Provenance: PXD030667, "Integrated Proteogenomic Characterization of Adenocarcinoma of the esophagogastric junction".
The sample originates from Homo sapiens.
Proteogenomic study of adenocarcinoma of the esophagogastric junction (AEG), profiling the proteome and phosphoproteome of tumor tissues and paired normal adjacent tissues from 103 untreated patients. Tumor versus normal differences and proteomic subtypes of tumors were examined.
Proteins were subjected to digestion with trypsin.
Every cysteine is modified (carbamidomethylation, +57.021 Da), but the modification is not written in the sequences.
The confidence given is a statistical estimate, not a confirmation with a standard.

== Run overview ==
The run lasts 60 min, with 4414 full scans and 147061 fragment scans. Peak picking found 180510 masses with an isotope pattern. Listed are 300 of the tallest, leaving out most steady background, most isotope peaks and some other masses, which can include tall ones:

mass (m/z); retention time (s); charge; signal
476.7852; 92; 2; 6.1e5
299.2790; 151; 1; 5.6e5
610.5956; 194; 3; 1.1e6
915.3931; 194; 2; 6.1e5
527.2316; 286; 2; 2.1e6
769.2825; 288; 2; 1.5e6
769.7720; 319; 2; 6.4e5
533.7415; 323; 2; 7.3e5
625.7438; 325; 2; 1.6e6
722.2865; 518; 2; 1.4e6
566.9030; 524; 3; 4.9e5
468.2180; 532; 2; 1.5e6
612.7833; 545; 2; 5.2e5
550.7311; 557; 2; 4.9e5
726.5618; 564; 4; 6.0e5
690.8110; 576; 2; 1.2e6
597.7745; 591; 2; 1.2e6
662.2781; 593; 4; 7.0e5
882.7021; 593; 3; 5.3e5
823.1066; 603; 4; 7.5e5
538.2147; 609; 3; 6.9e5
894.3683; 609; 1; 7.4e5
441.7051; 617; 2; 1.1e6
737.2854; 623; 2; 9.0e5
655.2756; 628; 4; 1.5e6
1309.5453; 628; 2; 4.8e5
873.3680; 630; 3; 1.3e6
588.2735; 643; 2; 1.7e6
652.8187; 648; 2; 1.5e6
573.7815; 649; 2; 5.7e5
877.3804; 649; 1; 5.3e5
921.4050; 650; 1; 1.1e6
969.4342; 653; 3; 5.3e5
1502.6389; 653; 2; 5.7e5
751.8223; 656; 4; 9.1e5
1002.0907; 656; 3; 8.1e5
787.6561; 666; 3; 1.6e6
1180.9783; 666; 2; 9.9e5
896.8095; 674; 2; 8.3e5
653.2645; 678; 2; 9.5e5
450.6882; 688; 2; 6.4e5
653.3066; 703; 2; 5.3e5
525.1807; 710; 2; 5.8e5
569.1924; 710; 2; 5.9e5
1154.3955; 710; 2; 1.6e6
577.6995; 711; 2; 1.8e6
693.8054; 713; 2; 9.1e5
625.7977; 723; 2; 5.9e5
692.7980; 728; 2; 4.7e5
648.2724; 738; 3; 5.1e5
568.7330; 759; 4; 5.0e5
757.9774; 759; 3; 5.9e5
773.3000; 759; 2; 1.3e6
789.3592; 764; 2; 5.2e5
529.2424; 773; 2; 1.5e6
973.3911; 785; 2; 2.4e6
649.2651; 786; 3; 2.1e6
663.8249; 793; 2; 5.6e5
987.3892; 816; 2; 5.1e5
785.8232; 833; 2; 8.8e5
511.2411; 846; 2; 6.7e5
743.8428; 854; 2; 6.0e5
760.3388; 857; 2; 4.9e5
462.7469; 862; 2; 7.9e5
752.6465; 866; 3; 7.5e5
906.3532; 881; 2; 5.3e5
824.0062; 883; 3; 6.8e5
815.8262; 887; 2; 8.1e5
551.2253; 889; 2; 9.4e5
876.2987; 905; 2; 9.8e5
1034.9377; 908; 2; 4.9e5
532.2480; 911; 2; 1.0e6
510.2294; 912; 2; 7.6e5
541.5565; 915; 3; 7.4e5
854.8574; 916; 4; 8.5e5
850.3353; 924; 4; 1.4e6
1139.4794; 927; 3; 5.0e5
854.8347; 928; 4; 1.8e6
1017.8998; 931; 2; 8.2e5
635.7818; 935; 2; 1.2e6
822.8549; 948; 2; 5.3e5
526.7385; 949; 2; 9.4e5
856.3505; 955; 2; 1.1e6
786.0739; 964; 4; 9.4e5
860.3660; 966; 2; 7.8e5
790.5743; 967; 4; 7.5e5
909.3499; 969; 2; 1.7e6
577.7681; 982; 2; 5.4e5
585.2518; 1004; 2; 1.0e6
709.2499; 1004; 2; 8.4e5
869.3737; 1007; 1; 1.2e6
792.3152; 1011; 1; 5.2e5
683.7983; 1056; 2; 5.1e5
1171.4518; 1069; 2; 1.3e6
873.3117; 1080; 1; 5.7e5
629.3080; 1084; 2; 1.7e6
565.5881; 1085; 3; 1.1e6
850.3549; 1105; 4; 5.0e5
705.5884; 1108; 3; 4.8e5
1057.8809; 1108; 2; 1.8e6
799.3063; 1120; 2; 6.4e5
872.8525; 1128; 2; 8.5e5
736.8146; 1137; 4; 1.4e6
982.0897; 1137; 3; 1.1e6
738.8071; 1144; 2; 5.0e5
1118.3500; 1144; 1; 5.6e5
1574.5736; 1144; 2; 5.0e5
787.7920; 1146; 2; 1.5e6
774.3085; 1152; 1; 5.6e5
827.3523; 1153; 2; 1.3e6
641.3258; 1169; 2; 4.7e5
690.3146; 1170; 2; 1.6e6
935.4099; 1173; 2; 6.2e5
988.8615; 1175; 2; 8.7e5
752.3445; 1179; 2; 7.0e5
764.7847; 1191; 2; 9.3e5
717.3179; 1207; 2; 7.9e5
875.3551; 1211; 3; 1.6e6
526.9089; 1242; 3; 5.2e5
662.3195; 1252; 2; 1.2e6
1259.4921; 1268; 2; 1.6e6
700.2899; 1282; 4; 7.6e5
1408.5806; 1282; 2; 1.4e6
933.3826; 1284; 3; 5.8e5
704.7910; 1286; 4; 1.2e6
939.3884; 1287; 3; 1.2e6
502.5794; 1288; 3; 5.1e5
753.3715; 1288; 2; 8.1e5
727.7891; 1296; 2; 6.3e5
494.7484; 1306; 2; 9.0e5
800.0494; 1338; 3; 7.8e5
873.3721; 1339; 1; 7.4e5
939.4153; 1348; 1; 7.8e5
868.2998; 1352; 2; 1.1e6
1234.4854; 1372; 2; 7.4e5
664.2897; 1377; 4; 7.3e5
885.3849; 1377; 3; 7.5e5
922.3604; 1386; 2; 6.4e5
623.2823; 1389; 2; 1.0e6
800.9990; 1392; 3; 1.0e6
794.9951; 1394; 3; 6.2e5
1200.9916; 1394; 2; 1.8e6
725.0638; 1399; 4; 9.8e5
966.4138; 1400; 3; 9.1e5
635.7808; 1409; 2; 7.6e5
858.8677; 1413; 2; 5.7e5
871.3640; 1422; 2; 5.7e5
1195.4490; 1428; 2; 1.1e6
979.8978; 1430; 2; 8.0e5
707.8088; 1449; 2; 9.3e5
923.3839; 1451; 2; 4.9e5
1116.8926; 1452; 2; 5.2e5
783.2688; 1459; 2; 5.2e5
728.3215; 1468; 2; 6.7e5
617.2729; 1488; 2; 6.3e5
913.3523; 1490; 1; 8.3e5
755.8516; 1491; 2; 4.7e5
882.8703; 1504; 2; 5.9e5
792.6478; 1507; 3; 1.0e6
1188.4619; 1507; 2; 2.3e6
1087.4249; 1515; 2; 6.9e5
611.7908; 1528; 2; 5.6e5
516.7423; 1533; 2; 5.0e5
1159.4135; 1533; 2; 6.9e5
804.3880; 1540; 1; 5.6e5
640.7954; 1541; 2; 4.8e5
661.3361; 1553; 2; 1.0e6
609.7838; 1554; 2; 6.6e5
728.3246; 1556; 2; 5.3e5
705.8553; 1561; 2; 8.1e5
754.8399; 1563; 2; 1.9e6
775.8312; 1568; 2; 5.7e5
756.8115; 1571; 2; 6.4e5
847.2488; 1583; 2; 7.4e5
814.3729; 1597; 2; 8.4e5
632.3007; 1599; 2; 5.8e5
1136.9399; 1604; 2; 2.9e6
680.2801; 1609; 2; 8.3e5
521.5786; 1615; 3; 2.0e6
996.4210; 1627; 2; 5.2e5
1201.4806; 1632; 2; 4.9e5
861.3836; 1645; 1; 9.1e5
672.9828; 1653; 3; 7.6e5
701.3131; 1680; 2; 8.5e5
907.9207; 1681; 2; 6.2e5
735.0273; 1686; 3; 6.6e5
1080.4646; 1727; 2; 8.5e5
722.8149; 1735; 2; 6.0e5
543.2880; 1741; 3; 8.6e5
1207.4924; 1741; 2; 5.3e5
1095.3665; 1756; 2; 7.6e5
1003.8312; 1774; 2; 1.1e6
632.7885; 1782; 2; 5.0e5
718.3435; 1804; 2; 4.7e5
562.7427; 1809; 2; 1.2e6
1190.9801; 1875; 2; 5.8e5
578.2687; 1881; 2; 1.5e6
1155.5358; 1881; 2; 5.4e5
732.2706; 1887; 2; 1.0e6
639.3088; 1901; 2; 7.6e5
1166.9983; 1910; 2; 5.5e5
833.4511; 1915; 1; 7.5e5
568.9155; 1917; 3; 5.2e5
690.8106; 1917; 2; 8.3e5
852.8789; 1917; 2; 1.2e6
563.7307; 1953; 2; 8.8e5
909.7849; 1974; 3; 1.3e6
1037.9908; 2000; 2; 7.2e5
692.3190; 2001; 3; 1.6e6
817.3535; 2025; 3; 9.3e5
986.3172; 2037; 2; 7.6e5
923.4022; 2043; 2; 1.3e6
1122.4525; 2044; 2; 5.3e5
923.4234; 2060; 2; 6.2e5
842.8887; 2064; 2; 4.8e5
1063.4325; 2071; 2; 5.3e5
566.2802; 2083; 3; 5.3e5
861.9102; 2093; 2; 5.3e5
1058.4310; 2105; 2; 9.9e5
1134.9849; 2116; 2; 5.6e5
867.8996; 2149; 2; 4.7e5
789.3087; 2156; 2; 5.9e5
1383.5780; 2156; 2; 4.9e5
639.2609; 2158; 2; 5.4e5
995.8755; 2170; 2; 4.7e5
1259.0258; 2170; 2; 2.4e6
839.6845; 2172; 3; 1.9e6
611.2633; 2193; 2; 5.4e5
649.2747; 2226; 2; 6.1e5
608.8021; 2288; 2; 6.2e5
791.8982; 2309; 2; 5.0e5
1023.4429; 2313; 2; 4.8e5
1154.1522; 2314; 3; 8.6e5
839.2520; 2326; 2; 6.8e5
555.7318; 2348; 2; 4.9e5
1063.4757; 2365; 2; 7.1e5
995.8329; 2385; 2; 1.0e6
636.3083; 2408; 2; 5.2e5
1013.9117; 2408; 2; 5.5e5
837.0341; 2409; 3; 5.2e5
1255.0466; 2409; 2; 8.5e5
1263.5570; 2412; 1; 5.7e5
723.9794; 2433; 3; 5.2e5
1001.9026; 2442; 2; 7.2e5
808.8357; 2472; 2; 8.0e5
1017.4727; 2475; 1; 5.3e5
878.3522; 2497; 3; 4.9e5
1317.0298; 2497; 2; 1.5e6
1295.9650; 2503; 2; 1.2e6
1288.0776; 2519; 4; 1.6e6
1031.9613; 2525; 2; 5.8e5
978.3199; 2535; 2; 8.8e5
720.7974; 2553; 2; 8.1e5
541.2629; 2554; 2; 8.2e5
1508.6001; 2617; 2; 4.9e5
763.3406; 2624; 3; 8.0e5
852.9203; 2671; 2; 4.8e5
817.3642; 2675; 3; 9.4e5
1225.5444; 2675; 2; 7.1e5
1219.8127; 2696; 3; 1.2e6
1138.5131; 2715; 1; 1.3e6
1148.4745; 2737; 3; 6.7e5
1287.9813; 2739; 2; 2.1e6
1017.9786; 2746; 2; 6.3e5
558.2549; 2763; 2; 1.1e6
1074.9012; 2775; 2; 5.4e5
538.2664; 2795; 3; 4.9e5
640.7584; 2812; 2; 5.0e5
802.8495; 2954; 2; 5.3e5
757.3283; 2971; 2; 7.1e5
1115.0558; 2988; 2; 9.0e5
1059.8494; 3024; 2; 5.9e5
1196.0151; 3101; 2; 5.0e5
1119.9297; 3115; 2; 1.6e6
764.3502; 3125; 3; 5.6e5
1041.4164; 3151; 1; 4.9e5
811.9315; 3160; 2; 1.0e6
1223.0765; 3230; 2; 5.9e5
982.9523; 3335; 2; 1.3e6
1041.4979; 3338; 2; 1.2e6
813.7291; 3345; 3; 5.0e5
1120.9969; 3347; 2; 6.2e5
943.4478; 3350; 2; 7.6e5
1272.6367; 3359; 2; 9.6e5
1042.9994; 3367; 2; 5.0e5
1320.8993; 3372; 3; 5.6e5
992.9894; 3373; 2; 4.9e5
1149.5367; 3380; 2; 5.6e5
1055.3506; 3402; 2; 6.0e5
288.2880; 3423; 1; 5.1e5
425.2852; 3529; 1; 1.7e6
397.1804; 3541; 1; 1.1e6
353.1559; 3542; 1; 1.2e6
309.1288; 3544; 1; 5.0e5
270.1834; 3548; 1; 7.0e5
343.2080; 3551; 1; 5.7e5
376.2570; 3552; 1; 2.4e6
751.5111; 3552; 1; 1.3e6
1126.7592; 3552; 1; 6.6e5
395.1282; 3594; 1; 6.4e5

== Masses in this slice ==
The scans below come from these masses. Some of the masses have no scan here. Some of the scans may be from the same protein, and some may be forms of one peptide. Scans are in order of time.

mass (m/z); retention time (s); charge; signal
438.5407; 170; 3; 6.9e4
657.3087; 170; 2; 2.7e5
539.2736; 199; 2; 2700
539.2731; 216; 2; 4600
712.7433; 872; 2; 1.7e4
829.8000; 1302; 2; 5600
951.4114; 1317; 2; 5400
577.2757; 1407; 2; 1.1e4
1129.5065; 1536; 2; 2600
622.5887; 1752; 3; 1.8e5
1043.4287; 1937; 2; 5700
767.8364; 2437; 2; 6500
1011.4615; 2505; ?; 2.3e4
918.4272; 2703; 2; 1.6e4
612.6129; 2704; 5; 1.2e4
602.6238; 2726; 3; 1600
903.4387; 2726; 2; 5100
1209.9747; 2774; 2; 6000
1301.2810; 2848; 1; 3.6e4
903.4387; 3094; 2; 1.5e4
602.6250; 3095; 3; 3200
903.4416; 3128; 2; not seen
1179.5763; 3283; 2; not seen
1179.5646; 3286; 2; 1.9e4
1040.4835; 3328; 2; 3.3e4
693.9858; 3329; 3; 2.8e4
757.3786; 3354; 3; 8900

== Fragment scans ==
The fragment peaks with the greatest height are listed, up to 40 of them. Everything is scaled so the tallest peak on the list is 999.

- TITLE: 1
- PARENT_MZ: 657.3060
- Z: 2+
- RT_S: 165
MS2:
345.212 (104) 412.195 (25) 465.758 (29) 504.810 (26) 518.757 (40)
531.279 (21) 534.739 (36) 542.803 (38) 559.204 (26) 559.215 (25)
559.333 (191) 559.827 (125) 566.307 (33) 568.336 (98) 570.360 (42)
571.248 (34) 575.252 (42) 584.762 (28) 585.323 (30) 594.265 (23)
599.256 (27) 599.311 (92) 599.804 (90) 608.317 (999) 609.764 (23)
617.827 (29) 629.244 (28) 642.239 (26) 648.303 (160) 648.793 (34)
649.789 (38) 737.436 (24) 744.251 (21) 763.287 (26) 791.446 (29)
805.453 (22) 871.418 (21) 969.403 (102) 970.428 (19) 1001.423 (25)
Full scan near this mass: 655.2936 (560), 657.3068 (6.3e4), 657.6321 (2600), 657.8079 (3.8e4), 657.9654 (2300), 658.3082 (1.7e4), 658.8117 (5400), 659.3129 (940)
Peak identities:
345.212 y3 +PTK
570.360 y5 +PK
744.251 b5
969.403 b7 +PK
575.252 b9-H2O++
608.317 precursor-H3PO4++
648.303 precursor-H2O++
648.793 precursor-NH3++
Best match: RRS[Phospho]PS[Phospho]PKPTK
Probability: 0.90

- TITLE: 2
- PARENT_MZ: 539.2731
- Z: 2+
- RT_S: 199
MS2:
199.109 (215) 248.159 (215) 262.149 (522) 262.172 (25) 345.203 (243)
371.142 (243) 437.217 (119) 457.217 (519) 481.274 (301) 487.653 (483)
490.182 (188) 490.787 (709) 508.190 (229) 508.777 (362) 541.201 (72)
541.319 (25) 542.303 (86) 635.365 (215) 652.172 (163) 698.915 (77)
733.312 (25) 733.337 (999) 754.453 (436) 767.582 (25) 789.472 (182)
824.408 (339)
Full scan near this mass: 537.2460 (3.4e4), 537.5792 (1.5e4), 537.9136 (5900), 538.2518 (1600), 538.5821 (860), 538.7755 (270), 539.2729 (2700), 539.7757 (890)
Peak identities:
248.159 y2 +TK
754.453 y7
508.190 b4
733.337 b6 +PK
490.182 b4-H2O
635.365 b6-H3PO4
457.217 b8-H2O++
Best match: RS[Phospho]PSPKPTK
Probability: 0.95

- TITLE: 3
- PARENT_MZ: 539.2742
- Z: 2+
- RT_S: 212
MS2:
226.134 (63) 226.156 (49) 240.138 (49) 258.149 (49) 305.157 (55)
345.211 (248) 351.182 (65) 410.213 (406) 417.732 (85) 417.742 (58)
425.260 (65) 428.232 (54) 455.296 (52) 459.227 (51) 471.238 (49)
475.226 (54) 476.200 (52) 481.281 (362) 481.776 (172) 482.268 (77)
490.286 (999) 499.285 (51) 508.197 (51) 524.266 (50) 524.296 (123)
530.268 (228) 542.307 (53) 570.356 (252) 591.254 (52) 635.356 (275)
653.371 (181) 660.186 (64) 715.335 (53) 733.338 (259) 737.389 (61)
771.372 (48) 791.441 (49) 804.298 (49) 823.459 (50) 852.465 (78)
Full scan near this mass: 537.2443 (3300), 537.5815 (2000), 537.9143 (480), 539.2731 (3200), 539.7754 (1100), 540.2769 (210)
Against scan 1, this peptide measures about 236.06 Da lighter. Recurring here: that scan's y3 and y5. Moved by the same mass: scan 1's b5 to 508.197 (b4 here), b7 to 733.338 (b6 here).
Peak identities:
345.211 y3 +PTK
570.356 y5 +PK
508.197 b4
733.338 b6 +PK
455.296 y4-H2O
823.459 y8-H3PO4
410.213 b4-H3PO4
635.356 b6-H3PO4
715.335 b6-H2O
490.286 precursor-H3PO4++
530.268 precursor-H2O++
226.156 internal-PK
Best match: RSPS[Phospho]PKPTK
Probability: 0.70
Lower-ranked matches: RS[Phospho]PSPKPTK (prob. 0.20)
These differ only in where the modification sits.

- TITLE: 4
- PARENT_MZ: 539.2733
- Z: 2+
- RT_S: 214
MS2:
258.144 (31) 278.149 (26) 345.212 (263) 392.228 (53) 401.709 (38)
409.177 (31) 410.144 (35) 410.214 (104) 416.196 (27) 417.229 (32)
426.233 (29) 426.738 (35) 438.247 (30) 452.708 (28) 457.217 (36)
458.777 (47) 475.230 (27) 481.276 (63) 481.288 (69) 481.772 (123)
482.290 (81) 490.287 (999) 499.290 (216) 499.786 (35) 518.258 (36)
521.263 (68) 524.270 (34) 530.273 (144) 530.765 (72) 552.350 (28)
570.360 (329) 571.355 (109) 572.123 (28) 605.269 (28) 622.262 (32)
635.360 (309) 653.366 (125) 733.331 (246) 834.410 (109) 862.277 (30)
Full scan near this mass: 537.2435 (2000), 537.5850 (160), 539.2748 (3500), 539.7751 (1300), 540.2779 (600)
Compared with scan 1, this peptide measures about 236.07 Da lighter. Recurring here: scan 1's y3 and y5. Shifted by that mass: scan 1's b7 to 733.331 (b6 here).
Peak identities:
345.212 y3 +PTK
570.360 y5 +PK
834.410 y7 +PS[Phospho]
733.331 b6
552.350 y5-H2O
452.708 y8-NH3++
410.214 b4-H3PO4
635.360 b6-H3PO4
417.229 b8-H3PO4++
457.217 b8-H2O++
490.287 precursor-H3PO4++
530.273 precursor-H2O++
530.765 precursor-NH3++
Best match: RSPS[Phospho]PKPTK
Probability: 0.95

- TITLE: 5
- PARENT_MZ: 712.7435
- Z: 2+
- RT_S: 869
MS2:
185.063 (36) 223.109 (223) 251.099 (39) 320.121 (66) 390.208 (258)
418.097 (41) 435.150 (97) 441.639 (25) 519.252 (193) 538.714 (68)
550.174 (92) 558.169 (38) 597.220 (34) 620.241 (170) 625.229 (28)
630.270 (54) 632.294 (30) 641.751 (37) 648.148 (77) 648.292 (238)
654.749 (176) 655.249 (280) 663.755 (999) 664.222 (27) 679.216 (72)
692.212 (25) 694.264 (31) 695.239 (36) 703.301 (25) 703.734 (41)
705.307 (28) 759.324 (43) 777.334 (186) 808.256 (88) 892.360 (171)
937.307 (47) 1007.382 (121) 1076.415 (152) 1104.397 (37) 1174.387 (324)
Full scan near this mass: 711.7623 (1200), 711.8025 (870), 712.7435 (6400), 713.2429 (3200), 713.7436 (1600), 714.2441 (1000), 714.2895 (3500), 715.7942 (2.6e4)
Peak identities:
390.208 y3 +TNR
519.252 y4 +E
648.292 y5 +E
777.334 y6 +E
892.360 y7 +D
1007.382 y8 +D
1174.387 y9 +S[Phospho]
251.099 b2 +SY
418.097 b3 +S[Phospho]
648.148 b5 +DD
759.324 y6-H2O
1076.415 y9-H3PO4
538.714 y9-H3PO4++
620.241 y10-H3PO4++
320.121 b3-H3PO4
435.150 b4-H3PO4
550.174 b5-H3PO4
679.216 b6-H3PO4
808.256 b7-H3PO4
937.307 b8-H3PO4
223.109 a2
663.755 precursor-H3PO4++
703.734 precursor-H2O++
Best match: SYS[Phospho]DDEEETNR
Probability: 0.99

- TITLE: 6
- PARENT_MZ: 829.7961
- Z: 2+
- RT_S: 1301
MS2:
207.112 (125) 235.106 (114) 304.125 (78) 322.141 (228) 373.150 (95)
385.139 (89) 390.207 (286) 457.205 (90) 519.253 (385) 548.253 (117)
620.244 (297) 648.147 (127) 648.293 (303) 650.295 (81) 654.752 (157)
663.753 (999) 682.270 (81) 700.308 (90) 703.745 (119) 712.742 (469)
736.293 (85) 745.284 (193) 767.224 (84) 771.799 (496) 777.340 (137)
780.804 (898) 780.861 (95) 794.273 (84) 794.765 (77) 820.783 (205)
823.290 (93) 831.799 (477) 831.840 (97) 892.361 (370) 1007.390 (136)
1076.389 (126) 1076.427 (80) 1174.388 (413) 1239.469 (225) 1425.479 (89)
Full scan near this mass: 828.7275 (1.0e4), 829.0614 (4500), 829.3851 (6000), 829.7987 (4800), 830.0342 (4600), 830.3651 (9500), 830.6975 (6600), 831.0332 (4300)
Against scan 5, this peptide measures about 234.11 Da heavier. Recurring here: that scan's y3, y4, y5, y6, y7, y8 and y9.
Peak identities:
390.207 y3 +TNR
519.253 y4 +E
648.293 y5 +E
777.340 y6 +E
892.361 y7 +D
1007.390 y8 +D
1174.388 y9 +S[Phospho]
712.742 y11++ +SY
794.273 y12++ +Y
235.106 b2 +AY
322.141 b3 +S
767.224 b6 +YS[Phospho]D
1239.469 y10-H3PO4
620.244 y10-H3PO4++
663.753 y11-H3PO4++
703.745 y11-H2O++
745.284 y12-H3PO4++
304.125 b3-H2O
207.112 a2
780.804 precursor-H3PO4++
820.783 precursor-H2O++
Best match: AYSYS[Phospho]DDEEETNR
Probability: 0.99

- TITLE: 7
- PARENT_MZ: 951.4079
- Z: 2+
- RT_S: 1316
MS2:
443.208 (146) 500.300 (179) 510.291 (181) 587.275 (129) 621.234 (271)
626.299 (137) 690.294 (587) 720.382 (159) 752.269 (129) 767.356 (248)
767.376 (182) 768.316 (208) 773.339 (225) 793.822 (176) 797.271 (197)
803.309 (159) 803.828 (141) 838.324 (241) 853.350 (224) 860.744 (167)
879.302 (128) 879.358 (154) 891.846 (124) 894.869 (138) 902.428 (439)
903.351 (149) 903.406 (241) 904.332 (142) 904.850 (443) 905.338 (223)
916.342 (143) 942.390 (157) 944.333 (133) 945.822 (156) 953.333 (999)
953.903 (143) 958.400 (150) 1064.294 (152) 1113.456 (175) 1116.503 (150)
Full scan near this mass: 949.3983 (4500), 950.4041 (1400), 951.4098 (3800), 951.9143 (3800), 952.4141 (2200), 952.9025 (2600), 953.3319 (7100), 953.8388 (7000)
Peak identities:
690.294 y6
1113.456 y10
838.324 y15++
894.869 y16++ +L
903.406 b9
773.339 y7-H3PO4
1116.503 y11-H3PO4
510.291 b5-H2O
902.428 precursor-H3PO4++
942.390 precursor-H2O++
Best match: LLATECTGGKT[Phospho]PDSEDK
Probability: 0.90

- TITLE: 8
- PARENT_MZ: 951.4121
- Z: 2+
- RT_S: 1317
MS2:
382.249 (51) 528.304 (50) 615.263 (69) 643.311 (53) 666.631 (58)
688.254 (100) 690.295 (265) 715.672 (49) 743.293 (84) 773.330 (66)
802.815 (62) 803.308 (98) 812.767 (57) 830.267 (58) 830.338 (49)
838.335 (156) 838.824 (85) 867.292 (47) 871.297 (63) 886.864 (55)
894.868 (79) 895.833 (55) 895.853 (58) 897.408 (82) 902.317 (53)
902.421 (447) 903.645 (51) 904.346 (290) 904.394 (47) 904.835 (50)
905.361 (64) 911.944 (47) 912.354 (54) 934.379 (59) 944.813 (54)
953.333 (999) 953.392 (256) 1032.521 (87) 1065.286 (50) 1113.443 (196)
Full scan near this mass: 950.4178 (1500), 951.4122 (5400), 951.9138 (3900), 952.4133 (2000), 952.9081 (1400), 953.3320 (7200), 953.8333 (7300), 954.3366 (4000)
Same precursor as scan 7 and at about the same time. Shared peaks include that scan's y6, y10, y15++ and y16++.
Peak identities:
690.295 y6
871.297 y7 +T[Phospho]
1113.443 y10 +GGK
802.815 y14++
838.335 y15++ +A
894.868 y16++ +L
528.304 b5
773.330 y7-H3PO4
743.293 y13-H2O++
902.421 precursor-H3PO4++
Best match: LLATECTGGKT[Phospho]PDSEDK
Probability: 0.90

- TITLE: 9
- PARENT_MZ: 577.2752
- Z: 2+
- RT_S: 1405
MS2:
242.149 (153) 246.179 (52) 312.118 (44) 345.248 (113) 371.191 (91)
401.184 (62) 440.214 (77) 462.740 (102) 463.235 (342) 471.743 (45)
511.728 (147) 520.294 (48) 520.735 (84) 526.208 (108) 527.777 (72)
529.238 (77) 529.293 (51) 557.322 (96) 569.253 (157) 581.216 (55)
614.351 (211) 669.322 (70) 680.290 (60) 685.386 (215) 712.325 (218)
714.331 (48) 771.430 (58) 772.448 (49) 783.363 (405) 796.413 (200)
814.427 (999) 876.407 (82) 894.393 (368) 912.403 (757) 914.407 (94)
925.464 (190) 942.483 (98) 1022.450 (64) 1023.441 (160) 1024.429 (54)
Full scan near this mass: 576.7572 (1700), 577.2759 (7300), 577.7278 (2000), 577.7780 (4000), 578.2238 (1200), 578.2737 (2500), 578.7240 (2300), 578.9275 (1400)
Peak identities:
246.179 y2 +VK
345.248 y3 +V
712.325 y6 +GT[Phospho]E
783.363 y7 +A
912.403 y8 +E
520.735 y9++ +Q
242.149 b2 +IQ
371.191 b3 +E
557.322 y5-H3PO4
614.351 y6-H3PO4
685.386 y7-H3PO4
814.427 y8-H3PO4
894.393 y8-H2O
942.483 y9-H3PO4
1022.450 y9-H2O
1023.441 y9-NH3
471.743 y9-H3PO4++
511.728 y9-H2O++
Best match: IQEAGT[Phospho]EVVK
Probability: 0.99

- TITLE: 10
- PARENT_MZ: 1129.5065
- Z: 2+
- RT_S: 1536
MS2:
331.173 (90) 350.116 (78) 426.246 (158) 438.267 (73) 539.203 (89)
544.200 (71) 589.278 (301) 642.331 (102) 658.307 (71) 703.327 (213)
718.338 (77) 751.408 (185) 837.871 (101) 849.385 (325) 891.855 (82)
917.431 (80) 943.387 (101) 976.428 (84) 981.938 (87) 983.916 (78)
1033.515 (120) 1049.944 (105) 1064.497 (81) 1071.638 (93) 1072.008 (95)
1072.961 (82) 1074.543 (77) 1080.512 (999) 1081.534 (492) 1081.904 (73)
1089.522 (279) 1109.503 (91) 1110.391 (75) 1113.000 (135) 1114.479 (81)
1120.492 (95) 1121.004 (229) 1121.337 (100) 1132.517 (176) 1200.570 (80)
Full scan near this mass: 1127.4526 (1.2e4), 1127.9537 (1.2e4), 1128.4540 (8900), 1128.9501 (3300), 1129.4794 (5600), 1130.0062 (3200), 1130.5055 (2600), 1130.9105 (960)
Peak identities:
589.278 y5
703.327 y6 +N
849.385 b7
943.387 y8-NH3
426.246 b4-H3PO4
751.408 b7-H3PO4
1080.512 precursor-H3PO4++
1120.492 precursor-H2O++
1121.004 precursor-NH3++
Best match: RSS[Phospho]LPLDHGSPAQENPESEK
Probability: 0.30
Lower-ranked matches: RS[Phospho]SLPLDHGSPAQENPESEK (prob. 0.30)
These differ only in where the modification sits.

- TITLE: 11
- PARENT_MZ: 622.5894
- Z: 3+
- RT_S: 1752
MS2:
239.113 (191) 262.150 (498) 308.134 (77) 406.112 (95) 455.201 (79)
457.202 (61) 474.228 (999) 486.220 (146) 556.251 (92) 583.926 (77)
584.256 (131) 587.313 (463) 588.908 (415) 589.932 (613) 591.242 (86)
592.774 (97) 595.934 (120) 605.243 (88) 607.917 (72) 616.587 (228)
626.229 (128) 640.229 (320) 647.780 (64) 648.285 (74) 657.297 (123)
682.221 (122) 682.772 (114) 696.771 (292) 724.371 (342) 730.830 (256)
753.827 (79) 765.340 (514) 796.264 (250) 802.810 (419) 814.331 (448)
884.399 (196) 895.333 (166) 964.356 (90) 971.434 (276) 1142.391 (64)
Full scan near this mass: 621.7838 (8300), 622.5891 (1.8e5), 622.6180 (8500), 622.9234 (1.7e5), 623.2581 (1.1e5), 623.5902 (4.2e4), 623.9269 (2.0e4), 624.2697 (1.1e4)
Peak identities:
262.150 y2 +SR
474.228 y4 +PD
587.313 y5 +L
724.371 y6 +H
884.399 y7 +C
971.434 y8 +S
486.220 y8++
592.774 y10++ +NV
657.297 y11++ +E
730.830 y12++ +F
814.331 y13++ +S[Phospho]
588.908 y14+++ +H
239.113 b2 +TH
406.112 b3 +S[Phospho]
682.221 b5 +FE
796.264 b6 +N
895.333 b7 +V
1142.391 b9 +SC
640.229 b10++ +H
696.771 b11++ +L
802.810 b13++ +PD
457.202 y4-NH3
648.285 y11-H2O++
765.340 y13-H3PO4++
308.134 b3-H3PO4
455.201 b4-H3PO4
964.356 b8-H2O
591.242 b10-H3PO4++
647.780 b11-H3PO4++
753.827 b13-H3PO4++
589.932 precursor-H3PO4+++
616.587 precursor-H2O+++
Best match: THS[Phospho]FENVSCHLPDSR
Probability: 0.99

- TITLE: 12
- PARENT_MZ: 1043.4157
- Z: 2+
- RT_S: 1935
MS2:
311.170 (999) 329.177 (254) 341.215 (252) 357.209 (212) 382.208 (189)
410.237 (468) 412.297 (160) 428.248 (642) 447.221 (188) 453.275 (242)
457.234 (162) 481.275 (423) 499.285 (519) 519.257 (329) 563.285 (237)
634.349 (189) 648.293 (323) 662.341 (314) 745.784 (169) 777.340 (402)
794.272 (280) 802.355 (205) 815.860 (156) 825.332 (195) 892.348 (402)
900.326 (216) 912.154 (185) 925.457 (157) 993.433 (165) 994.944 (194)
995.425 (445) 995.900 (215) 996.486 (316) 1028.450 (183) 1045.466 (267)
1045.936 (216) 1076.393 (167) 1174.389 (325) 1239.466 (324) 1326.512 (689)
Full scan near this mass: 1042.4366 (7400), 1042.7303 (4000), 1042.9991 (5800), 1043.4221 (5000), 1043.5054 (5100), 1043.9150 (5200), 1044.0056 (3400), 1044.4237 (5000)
Compared with scan 6, the neutral mass is about 427.24 Da heavier. Shared peaks include that scan's y4, y5, y6, y7, y9 and y12++. Shifted by that mass: that scan's b2 to 662.341 (b7 here).
Peak identities:
519.257 y4
648.293 y5 +E
777.340 y6 +E
892.348 y7 +D
1174.389 y9 +S[Phospho]D
794.272 y12++ +YSY
341.215 b4
428.248 b5 +S
499.285 b6 +A
662.341 b7 +Y
1076.393 y9-H3PO4
1239.466 y10-H3PO4
1326.512 y11-H3PO4
900.326 y15-NH3++
410.237 b5-H2O
481.275 b6-H2O
634.349 a7
329.177 internal-AVAS
Best match: VAVASAYSYS[Phospho]DDEEETNR
Probability: 0.98

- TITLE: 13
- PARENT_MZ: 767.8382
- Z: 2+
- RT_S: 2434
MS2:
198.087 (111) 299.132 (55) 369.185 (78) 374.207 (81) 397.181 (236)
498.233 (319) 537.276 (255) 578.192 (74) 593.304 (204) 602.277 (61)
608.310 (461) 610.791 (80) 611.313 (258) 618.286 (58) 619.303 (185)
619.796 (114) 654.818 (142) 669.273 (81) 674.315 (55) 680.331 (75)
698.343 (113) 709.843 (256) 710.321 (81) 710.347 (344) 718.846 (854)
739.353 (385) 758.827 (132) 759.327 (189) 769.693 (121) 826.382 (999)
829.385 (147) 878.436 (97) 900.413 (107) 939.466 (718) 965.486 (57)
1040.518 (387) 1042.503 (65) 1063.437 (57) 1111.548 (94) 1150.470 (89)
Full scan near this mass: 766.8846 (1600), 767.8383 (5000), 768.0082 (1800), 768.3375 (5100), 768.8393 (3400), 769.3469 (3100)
Peak identities:
374.207 y4
537.276 y5 +Y
608.310 y6 +A
739.353 y7 +M
826.382 y8 +S
939.466 y9 +L
1040.518 y10 +T
1111.548 y11 +A
619.303 y13-H3PO4++
654.818 y14-H3PO4++
397.181 b6-H3PO4
498.233 b7-H3PO4
578.192 b7-H2O
611.313 b8-H3PO4
698.343 b9-H3PO4
829.385 b10-H3PO4
900.413 b11-H3PO4
718.846 precursor-H3PO4++
758.827 precursor-H2O++
759.327 precursor-NH3++
Best match: AGAGS[Phospho]ATLSMAYAGAR
Probability: 0.99

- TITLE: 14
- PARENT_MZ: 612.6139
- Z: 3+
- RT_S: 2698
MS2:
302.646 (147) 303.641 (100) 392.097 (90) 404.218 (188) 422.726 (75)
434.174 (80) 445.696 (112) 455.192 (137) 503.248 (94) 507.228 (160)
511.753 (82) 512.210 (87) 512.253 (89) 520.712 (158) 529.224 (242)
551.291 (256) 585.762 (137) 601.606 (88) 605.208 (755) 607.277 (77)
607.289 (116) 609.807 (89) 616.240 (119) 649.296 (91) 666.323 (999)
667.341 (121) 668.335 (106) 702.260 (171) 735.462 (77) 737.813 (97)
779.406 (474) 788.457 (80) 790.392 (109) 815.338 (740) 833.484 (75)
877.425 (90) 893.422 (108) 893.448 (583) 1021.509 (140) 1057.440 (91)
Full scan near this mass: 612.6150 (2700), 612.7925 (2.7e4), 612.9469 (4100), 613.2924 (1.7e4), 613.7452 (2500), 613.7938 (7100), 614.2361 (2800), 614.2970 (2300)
Peak identities:
404.218 y3 +TQR
551.291 y4 +F
666.323 y5 +D
779.406 y6 +I
893.448 y7 +N
1021.509 y8 +Q
392.097 b3 +S[Phospho]HS
605.208 b6 +VGG
702.260 b7 +P
815.338 b8 +L
1057.440 b10 +QN
529.224 b10++
585.762 b11++ +I
649.296 y5-NH3
507.228 b6-H3PO4
302.646 b7-H3PO4++
520.712 b10-NH3++
Best match: S[Phospho]HSVGGPLQNIDFTQR
Probability: 0.55
Lower-ranked matches: SHS[Phospho]VGGPLQNIDFTQR (prob. 0.45)
These differ only in where the modification sits.

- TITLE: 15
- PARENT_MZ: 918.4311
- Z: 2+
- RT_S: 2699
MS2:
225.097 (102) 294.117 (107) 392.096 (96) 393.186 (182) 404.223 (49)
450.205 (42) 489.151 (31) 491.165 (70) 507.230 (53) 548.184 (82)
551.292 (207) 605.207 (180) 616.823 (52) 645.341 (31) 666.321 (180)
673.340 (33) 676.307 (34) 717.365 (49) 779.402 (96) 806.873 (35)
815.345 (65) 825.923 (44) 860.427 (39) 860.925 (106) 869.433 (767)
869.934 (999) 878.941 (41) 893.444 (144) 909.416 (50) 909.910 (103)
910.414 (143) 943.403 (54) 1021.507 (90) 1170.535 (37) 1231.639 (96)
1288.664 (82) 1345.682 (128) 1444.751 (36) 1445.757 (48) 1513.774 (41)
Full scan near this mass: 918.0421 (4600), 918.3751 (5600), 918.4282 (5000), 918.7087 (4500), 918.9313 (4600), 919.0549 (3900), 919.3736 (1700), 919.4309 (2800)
Peak identities:
404.223 y3 +TQR
551.292 y4 +F
666.321 y5 +D
779.402 y6 +I
893.444 y7 +N
1021.507 y8 +Q
1231.639 y10 +PL
1288.664 y11 +G
1345.682 y12 +G
673.340 y12++
1444.751 y13 +V
225.097 b2 +SH
392.096 b3 +S[Phospho]
491.165 b4 +V
548.184 b5 +G
605.207 b6 +G
815.345 b8 +PL
943.403 b9 +Q
1170.535 b11 +NI
1513.774 y14-H3PO4
825.923 y15-H3PO4++
294.117 b3-H3PO4
393.186 b4-H3PO4
450.205 b5-H3PO4
507.230 b6-H3PO4
717.365 b8-H3PO4
869.433 precursor-H3PO4++
909.416 precursor-H2O++
909.910 precursor-NH3++
869.934 precursor-H3PO4++ isotope
910.414 precursor-NH3++ isotope
1445.757 y13 isotope
Best match: SHS[Phospho]VGGPLQNIDFTQR
Probability: 0.99

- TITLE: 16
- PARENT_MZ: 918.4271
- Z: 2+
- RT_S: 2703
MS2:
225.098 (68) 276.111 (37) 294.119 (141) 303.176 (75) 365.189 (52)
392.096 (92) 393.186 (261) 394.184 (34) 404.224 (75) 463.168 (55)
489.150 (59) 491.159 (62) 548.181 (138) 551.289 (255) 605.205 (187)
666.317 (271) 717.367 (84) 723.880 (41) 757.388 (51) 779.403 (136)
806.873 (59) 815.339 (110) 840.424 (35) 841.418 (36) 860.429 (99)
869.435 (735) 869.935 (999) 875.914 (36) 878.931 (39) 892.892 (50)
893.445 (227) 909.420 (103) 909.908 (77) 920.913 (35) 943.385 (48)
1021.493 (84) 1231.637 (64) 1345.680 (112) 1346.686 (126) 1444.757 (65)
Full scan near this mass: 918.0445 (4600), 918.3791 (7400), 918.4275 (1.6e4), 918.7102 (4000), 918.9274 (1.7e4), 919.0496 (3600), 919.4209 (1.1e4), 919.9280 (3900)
Same precursor as scan 15 and at about the same time. The peaks in common include scan 15's y4, y5, y6, y7, y8, y10, y12 and y13.
Peak identities:
303.176 y2 +QR
404.224 y3 +T
551.289 y4 +F
666.317 y5 +D
779.403 y6 +I
893.445 y7 +N
1021.493 y8 +Q
1231.637 y10 +PL
1345.680 y12 +GG
1444.757 y13 +V
225.098 b2 +SH
392.096 b3 +S[Phospho]
491.159 b4 +V
548.181 b5 +G
605.205 b6 +G
815.339 b8 +PL
943.385 b9 +Q
757.388 y14-H3PO4++
294.119 b3-H3PO4
393.186 b4-H3PO4
717.367 b8-H3PO4
463.168 a4
869.435 precursor-H3PO4++
909.420 precursor-H2O++
909.908 precursor-NH3++
869.935 precursor-H3PO4++ isotope
1346.686 y12 isotope
Best match: SHS[Phospho]VGGPLQNIDFTQR
Probability: 0.99

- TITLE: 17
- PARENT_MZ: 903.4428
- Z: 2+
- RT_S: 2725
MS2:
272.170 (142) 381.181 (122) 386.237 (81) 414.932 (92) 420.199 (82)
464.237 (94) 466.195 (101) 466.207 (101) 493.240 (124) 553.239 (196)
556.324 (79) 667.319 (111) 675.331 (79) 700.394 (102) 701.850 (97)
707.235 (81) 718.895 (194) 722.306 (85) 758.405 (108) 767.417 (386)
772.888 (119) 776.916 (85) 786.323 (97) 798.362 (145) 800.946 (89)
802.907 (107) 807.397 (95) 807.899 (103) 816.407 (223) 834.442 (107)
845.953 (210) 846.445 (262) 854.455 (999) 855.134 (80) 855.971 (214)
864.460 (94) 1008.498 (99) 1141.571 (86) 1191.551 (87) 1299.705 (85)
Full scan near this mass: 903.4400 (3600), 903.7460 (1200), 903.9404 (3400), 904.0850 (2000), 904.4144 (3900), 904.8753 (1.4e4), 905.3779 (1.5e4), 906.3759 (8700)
Peak identities:
798.362 y7
816.407 y16++
466.207 b5
553.239 b6 +S
1008.498 b11
386.237 y4-H3PO4
667.319 y6-NH3
700.394 y7-H3PO4
1299.705 y14-H3PO4
718.895 y15-H3PO4++
767.417 y16-H3PO4++
807.397 y16-H2O++
807.899 y16-NH3++
1191.551 b13-H2O
854.455 precursor-H3PO4++
Best match: SSPHGSLGSVVNSLS[Phospho]GLK
Probability: 0.75
Lower-ranked matches: SSPHGSLGSVVNS[Phospho]LSGLK (prob. 0.15)
These differ only in where the modification sits.

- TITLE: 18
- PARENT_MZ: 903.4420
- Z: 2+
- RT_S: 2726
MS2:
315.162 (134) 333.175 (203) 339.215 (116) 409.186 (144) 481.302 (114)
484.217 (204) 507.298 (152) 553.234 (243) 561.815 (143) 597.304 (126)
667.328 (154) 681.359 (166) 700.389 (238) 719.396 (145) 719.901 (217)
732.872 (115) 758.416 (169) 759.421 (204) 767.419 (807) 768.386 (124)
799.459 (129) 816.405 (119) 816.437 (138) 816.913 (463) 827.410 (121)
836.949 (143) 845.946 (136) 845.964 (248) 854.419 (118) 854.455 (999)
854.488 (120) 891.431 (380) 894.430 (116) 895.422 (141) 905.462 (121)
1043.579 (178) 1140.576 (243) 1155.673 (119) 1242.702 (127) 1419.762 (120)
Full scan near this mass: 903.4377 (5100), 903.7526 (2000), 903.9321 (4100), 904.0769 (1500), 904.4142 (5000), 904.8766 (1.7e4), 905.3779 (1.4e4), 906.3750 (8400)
Peak identities:
484.217 y4
597.304 y5 +L
1140.576 y11
816.405 y16++
409.186 b4
553.234 b6 +GS
700.389 y7-H3PO4
799.459 y8-H3PO4
1155.673 y12-H3PO4
1242.702 y13-H3PO4
767.419 y16-H3PO4++
891.431 b10-H2O
854.455 precursor-H3PO4++
894.430 precursor-H2O++
Best match: SSPHGSLGSVVNSLS[Phospho]GLK
Probability: 0.75
Lower-ranked matches: SSPHGSLGSVVNS[Phospho]LSGLK (prob. 0.20)
These differ only in where the modification sits.

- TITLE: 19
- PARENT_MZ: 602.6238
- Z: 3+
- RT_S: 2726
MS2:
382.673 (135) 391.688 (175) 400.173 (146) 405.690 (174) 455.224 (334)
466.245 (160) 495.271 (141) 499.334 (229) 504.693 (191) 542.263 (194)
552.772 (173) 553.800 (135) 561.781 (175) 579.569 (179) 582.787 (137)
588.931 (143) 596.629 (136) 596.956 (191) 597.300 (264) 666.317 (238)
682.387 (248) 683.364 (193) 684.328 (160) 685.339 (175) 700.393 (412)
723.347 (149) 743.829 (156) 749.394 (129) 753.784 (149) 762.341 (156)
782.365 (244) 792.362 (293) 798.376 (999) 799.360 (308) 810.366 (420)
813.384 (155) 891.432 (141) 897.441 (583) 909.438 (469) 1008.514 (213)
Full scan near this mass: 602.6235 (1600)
Peak identities:
597.300 y5
684.328 y6 +S
798.376 y7 +N
897.441 y8 +V
666.317 b7
723.347 b8 +G
810.366 b9 +S
405.690 b9++
909.438 b10 +V
455.224 b10++
1008.514 b11 +V
561.781 b12++ +N
700.393 y7-H3PO4
792.362 b9-H2O
891.432 b10-H2O
552.772 b12-H2O++
596.629 precursor-H2O+++
596.956 precursor-NH3+++
Best match: SSPHGSLGSVVNSLS[Phospho]GLK
Probability: 0.85
Lower-ranked matches: SSPHGSLGSVVNS[Phospho]LSGLK (prob. 0.05)
These differ only in where the modification sits.

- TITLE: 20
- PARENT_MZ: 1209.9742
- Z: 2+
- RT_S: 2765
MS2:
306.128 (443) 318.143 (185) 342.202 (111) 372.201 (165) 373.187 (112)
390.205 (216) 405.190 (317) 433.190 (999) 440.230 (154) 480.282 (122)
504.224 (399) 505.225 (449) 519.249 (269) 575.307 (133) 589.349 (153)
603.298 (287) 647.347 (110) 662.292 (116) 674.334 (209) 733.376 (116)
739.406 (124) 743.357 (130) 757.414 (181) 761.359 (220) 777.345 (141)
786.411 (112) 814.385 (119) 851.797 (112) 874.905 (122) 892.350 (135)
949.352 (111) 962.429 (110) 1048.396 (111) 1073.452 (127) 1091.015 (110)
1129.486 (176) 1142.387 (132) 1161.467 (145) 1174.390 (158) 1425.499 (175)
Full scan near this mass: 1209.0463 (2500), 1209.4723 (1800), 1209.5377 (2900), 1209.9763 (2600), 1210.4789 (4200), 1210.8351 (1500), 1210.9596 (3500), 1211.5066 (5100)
Against scan 12, this peptide measures about 333.12 Da heavier. Recurring here: scan 12's y4, y6, y7 and y9. Shifted by that mass: scan 12's b4 to 674.334 (b6 here), b5 to 761.359 (b7 here).
Peak identities:
390.205 y3 +TNR
519.249 y4 +E
777.345 y6 +EE
892.350 y7 +D
1174.390 y9 +S[Phospho]D
433.190 b3 +M[Oxidation]WV
504.224 b4 +A
603.298 b5 +V
674.334 b6 +A
761.359 b7 +S
372.201 y3-H2O
373.187 y3-NH3
949.352 y16-H2O++
440.230 b4-CH4SO
743.357 b7-H2O
814.385 b8-H2O
306.128 a2
405.190 a3
Best match: M[Oxidation]WVAVASAYSYS[Phospho]DDEEETNR
Probability: 0.70
Lower-ranked matches: M[Oxidation]WVAVASAYS[Phospho]YSDDEEETNR (prob. 0.20)
These differ only in where the modification sits.

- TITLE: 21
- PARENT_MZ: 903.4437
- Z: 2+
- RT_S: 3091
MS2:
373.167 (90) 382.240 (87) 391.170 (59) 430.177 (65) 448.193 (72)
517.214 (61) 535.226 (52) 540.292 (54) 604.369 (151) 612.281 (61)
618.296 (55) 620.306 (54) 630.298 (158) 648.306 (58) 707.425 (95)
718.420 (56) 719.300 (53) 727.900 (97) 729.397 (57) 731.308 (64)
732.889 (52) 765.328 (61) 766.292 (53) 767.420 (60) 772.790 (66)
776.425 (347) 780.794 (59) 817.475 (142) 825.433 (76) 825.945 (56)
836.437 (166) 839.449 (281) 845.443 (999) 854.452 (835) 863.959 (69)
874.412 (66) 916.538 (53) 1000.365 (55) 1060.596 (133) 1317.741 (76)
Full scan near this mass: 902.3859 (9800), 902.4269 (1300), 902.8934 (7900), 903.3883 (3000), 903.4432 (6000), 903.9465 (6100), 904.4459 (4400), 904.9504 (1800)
Peak identities:
604.369 y6
718.420 y7 +N
817.475 y8 +V
916.538 y9 +V
1060.596 y11 +GS
1317.741 y14 +GSL
727.900 y15++ +H
776.425 y16++ +P
767.420 y16-H2O++
391.170 b4-H3PO4
448.193 b5-H3PO4
535.226 b6-H3PO4
648.306 b7-H3PO4
765.328 b16-NH3++
854.452 precursor-H3PO4++
Best match: SS[Phospho]PHGSLGSVVNSLSGLK
Probability: 0.60
Lower-ranked matches: S[Phospho]SPHGSLGSVVNSLSGLK (prob. 0.35)
These differ only in where the modification sits.

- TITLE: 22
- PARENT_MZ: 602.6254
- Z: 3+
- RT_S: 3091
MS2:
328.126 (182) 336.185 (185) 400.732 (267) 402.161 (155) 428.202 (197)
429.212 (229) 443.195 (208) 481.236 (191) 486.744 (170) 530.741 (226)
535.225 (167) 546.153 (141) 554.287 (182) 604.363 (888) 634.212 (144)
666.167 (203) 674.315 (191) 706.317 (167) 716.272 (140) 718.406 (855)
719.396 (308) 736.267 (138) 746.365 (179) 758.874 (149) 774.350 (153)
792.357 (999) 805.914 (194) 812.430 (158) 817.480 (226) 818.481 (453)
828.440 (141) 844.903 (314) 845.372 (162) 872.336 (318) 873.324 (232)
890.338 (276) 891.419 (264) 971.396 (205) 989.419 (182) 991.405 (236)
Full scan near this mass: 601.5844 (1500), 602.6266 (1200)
Peak identities:
604.363 y6
718.406 y7 +N
817.480 y8 +V
402.161 b8++
890.338 b9 +S
989.419 b10 +V
400.732 y8-NH3++
719.396 y15-NH3++
535.225 b6-H3PO4
792.357 b9-H3PO4
872.336 b9-H2O
891.419 b10-H3PO4
971.396 b10-H2O
Best match: SS[Phospho]PHGSLGSVVNSLSGLK
Probability: 0.50
Lower-ranked matches: SSPHGS[Phospho]LGSVVNSLSGLK (prob. 0.35); S[Phospho]SPHGSLGSVVNSLSGLK (prob. 0.05)
These differ only in where the modification sits.

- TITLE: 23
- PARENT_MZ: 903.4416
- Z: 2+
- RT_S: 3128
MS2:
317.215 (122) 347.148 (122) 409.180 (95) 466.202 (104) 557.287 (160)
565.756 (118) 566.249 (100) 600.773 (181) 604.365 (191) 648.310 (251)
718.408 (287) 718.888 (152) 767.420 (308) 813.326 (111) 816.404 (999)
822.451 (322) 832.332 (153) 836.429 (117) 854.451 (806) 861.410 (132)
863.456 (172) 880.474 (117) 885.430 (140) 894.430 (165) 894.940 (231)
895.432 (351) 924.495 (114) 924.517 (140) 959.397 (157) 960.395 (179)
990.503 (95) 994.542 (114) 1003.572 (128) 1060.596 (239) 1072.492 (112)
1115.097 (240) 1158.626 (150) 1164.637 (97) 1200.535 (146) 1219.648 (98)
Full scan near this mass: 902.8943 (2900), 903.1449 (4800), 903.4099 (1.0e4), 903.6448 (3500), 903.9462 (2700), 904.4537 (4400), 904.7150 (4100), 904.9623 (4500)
Peak identities:
317.215 y3 +GLK
604.365 y6 +SLS
718.408 y7 +N
1003.572 y10 +SVV
1060.596 y11 +G
816.404 y16++
409.180 b4
466.202 b5 +G
718.888 y15-H3PO4++
767.420 y16-H3PO4++
648.310 b7-H3PO4
990.503 b11-H3PO4
854.451 precursor-H3PO4++
894.430 precursor-H2O++
894.940 precursor-NH3++
Best match: SSPHGS[Phospho]LGSVVNSLSGLK
Probability: 0.99

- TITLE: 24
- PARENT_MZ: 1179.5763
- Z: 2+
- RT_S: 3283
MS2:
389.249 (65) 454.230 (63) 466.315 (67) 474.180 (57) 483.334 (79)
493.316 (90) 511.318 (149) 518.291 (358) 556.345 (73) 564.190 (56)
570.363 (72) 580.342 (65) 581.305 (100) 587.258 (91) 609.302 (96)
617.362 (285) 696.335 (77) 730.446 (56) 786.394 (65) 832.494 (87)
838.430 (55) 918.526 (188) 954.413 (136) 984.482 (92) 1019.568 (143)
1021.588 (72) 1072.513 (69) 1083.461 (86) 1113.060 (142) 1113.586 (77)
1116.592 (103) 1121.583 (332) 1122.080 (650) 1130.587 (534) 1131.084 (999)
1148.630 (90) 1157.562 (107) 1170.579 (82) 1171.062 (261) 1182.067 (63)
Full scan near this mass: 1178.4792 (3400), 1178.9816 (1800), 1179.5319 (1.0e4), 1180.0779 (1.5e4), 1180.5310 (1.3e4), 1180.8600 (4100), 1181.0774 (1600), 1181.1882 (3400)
Peak identities:
389.249 y3 +TIR
518.291 y4 +E
617.362 y5 +V
730.446 y6 +L
918.526 y8 +ST
1019.568 y9 +T
1148.630 y10 +E
609.302 b5
696.335 b6 +S
954.413 b8 +EE
511.318 b5-H3PO4
984.482 b9-H3PO4
581.305 a5
1130.587 precursor-H3PO4++
1170.579 precursor-H2O++
1171.062 precursor-NH3++
474.180 internal-SEEQ
1131.084 precursor-H3PO4++ isotope
Best match: KSS[Phospho]LLSEEQQETSTLVETIR
Probability: 0.50
Lower-ranked matches: KS[Phospho]SLLSEEQQETSTLVETIR (prob. 0.40); KSSLLS[Phospho]EEQQETSTLVETIR (prob. 0.05)
These differ only in where the modification sits.

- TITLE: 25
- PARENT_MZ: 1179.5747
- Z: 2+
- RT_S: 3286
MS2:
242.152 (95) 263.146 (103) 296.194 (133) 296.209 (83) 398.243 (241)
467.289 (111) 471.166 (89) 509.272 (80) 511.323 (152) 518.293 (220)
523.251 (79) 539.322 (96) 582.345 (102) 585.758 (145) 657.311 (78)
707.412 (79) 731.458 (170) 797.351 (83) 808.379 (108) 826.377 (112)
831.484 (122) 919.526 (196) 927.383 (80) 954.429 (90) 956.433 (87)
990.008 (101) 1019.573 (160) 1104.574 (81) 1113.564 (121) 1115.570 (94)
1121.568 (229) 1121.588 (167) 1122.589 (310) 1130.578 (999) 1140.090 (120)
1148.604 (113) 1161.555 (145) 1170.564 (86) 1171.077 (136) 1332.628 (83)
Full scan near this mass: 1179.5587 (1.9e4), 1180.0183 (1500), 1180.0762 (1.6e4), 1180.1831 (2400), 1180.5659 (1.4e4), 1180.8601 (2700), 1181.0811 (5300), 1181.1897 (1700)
Peak identities:
518.293 y4
831.484 y7 +TLV
1019.573 y9 +TS
1148.604 y10 +E
954.429 b8
398.243 b4-H3PO4
511.323 b5-H3PO4
1130.578 precursor-H3PO4++
1170.564 precursor-H2O++
1171.077 precursor-NH3++
Best match: KS[Phospho]SLLSEEQQETSTLVETIR
Probability: 0.40
Lower-ranked matches: KSS[Phospho]LLSEEQQETSTLVETIR (prob. 0.40); KSSLLS[Phospho]EEQQETSTLVETIR (prob. 0.10)
These differ only in where the modification sits.

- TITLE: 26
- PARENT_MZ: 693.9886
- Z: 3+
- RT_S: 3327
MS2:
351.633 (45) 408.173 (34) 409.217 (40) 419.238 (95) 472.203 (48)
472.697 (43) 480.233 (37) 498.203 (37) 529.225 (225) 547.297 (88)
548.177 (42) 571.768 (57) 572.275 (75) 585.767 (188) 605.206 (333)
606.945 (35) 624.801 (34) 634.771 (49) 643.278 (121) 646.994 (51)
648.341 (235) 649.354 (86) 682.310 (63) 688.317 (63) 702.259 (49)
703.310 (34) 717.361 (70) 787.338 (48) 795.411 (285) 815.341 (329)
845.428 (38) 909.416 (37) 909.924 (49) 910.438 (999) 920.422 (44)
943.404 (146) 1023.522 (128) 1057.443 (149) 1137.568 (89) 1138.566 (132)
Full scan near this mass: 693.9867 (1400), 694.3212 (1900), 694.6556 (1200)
Relative to scan 15, this peptide measures about 244.10 Da heavier. Shared peaks include that scan's b6, b8 and b9. Moved by the same mass: that scan's y5 to 910.438 (y7 here).
Peak identities:
419.238 y3 +RPF
547.297 y4 +Q
648.341 y5 +T
795.411 y6 +F
910.438 y7 +D
1023.522 y8 +I
1137.568 y9 +N
605.206 b6
702.259 b7 +P
351.633 b7++
815.341 b8 +L
408.173 b8++
943.404 b9 +Q
472.203 b9++
1057.443 b10 +N
529.225 b10++
585.767 b11++ +I
643.278 b12++ +D
909.416 b16++
624.801 y10-NH3++
717.361 b8-H3PO4
845.428 b9-H3PO4
480.233 b10-H3PO4++
634.771 b12-NH3++
688.317 precursor-NH3+++
909.924 b16++ isotope
Best match: SHS[Phospho]VGGPLQNIDFTQRPF
Probability: 0.65
Lower-ranked matches: S[Phospho]HSVGGPLQNIDFTQRPF (prob. 0.30)
These differ only in where the modification sits.

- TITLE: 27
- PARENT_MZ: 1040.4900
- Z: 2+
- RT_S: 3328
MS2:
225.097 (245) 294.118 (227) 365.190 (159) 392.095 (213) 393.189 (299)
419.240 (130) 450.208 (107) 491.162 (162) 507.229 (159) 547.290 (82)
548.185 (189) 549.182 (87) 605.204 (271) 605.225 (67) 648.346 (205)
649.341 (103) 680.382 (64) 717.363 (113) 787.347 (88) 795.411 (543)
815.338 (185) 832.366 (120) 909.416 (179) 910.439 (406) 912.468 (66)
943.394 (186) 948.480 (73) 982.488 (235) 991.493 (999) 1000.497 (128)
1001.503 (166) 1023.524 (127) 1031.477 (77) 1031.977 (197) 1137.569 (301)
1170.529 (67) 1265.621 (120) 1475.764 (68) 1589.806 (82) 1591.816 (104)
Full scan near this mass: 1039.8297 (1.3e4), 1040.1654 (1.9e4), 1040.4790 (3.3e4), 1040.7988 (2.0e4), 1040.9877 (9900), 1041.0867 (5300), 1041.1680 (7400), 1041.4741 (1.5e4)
Relative to scan 15, this peptide measures about 244.12 Da heavier. Recurring here: that scan's b2, b3, b4, b5, b6, b8, b9 and b11. Moved by the same mass: scan 15's y3 to 648.346 (y5 here), y4 to 795.411 (y6 here), y5 to 910.439 (y7 here), y6 to 1023.524 (y8 here), y7 to 1137.569 (y9 here).
Peak identities:
419.240 y3 +RPF
547.290 y4 +Q
648.346 y5 +T
795.411 y6 +F
910.439 y7 +D
1023.524 y8 +I
1137.569 y9 +N
1265.621 y10 +Q
1475.764 y12 +PL
1589.806 y14 +GG
225.097 b2 +SH
392.095 b3 +S[Phospho]
491.162 b4 +V
548.185 b5 +G
605.204 b6 +G
815.338 b8 +PL
943.394 b9 +Q
1170.529 b11 +NI
909.416 b16++
294.118 b3-H3PO4
393.189 b4-H3PO4
450.208 b5-H3PO4
507.229 b6-H3PO4
717.363 b8-H3PO4
787.347 a8
991.493 precursor-H3PO4++
1031.477 precursor-H2O++
1031.977 precursor-NH3++
Best match: SHS[Phospho]VGGPLQNIDFTQRPF
Probability: 0.99

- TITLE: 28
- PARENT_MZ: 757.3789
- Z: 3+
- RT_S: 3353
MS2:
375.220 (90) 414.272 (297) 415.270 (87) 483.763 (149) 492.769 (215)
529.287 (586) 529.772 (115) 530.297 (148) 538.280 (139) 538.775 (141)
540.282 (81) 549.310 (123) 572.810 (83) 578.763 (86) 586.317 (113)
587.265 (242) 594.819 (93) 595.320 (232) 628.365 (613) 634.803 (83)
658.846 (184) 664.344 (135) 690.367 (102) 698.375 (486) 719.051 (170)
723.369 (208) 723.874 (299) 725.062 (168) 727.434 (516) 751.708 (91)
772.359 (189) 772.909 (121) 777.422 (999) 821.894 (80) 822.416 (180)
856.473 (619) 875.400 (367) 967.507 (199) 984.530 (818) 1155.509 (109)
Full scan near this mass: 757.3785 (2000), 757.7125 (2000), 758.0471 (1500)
Peak identities:
414.272 y4
628.365 y6 +VD
727.434 y7 +V
856.473 y8 +E
984.530 y9 +Q
492.769 y9++
549.310 y10++ +L
698.375 y13++ +PNS
595.320 b6
875.400 b8 +S[Phospho]L
587.265 b11++ +PNS
772.359 b14++ +LQE
821.894 b15++ +V
967.507 y9-NH3
483.763 y9-H2O++
664.344 b7-H3PO4
777.422 b8-H3PO4
1155.509 b11-H2O
538.280 b11-H3PO4++
594.819 b12-H3PO4++
634.803 b12-H2O++
658.846 b13-H3PO4++
723.369 b14-H3PO4++
772.909 b15-H3PO4++
751.708 precursor-NH3+++
723.874 b14-H3PO4++ isotope
Best match: HGISTVS[Phospho]LPNSLQEVVDPLGK
Probability: 0.70
Lower-ranked matches: HGIS[Phospho]TVSLPNSLQEVVDPLGK (prob. 0.10); HGIST[Phospho]VSLPNSLQEVVDPLGK (prob. 0.05)
These differ only in where the modification sits.

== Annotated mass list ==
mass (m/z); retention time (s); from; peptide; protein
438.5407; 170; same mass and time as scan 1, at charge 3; RRS[Phospho]PS[Phospho]PKPTK; RNPS1
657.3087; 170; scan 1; RRS[Phospho]PS[Phospho]PKPTK; RNPS1
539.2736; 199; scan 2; RS[Phospho]PSPKPTK; RNPS1
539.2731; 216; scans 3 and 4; RSPS[Phospho]PKPTK; RNPS1
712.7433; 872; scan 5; SYS[Phospho]DDEEETNR; DENND4C
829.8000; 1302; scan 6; AYSYS[Phospho]DDEEETNR; DENND4C
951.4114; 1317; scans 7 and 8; LLATECTGGKT[Phospho]PDSEDK; DENND4C
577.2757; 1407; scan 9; IQEAGT[Phospho]EVVK; MDH2
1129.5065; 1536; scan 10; RSS[Phospho]LPLDHGSPAQENPESEK (only a guess); DENND4C, if the peptide is right
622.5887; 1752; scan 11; THS[Phospho]FENVSCHLPDSR; DENND4C
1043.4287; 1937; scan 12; VAVASAYSYS[Phospho]DDEEETNR; DENND4C
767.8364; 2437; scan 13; AGAGS[Phospho]ATLSMAYAGAR; MDH2
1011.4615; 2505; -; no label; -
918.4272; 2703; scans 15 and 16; SHS[Phospho]VGGPLQNIDFTQR; DENND4C
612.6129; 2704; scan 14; S[Phospho]HSVGGPLQNIDFTQR (site uncertain); DENND4C
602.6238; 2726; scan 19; SSPHGSLGSVVNSLS[Phospho]GLK (site uncertain); DENND4C
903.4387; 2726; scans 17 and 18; SSPHGSLGSVVNSLS[Phospho]GLK (site uncertain); DENND4C
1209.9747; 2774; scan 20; M[Oxidation]WVAVASAYSYS[Phospho]DDEEETNR (site uncertain); DENND4C
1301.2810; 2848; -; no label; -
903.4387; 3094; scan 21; SS[Phospho]PHGSLGSVVNSLSGLK (site uncertain); DENND4C
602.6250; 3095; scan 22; SS[Phospho]PHGSLGSVVNSLSGLK (site uncertain); DENND4C
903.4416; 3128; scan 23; SSPHGS[Phospho]LGSVVNSLSGLK; DENND4C
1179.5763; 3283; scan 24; KSS[Phospho]LLSEEQQETSTLVETIR (site uncertain); DENND4C
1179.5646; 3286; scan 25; KS[Phospho]SLLSEEQQETSTLVETIR (site uncertain); DENND4C
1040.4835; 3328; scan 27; SHS[Phospho]VGGPLQNIDFTQRPF; DENND4C
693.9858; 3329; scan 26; SHS[Phospho]VGGPLQNIDFTQRPF (site uncertain); DENND4C
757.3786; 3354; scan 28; HGISTVS[Phospho]LPNSLQEVVDPLGK (site uncertain); DENND4C

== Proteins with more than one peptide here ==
- Scans 1, 2, 3 and 4: 2 peptides of RNA-binding protein with serine-rich domain 1 (RNPS1, Q15287). These scans cover residues 153-162 of its 305 residues.
- Scans 5, 6, 7, 8, 11, 12, 14, 15, 16, 17, 18, 19, 20, 21, 22, 23, 24, 25, 26, 27 and 28: 11 peptides of DENN domain-containing protein 4C (DENND4C, Q5VZ89). These scans cover residues 1097-1111, 1206-1222, 1332-1349, 1376-1395, 1638-1676 and 1797-1816 of its 1909 residues. Scan 10 may belong here too.
- Scans 9 and 13: 2 peptides of Malate dehydrogenase, mitochondrial (MDH2, P40926). These scans cover residues 230-239 and 242-257 of its 338 residues.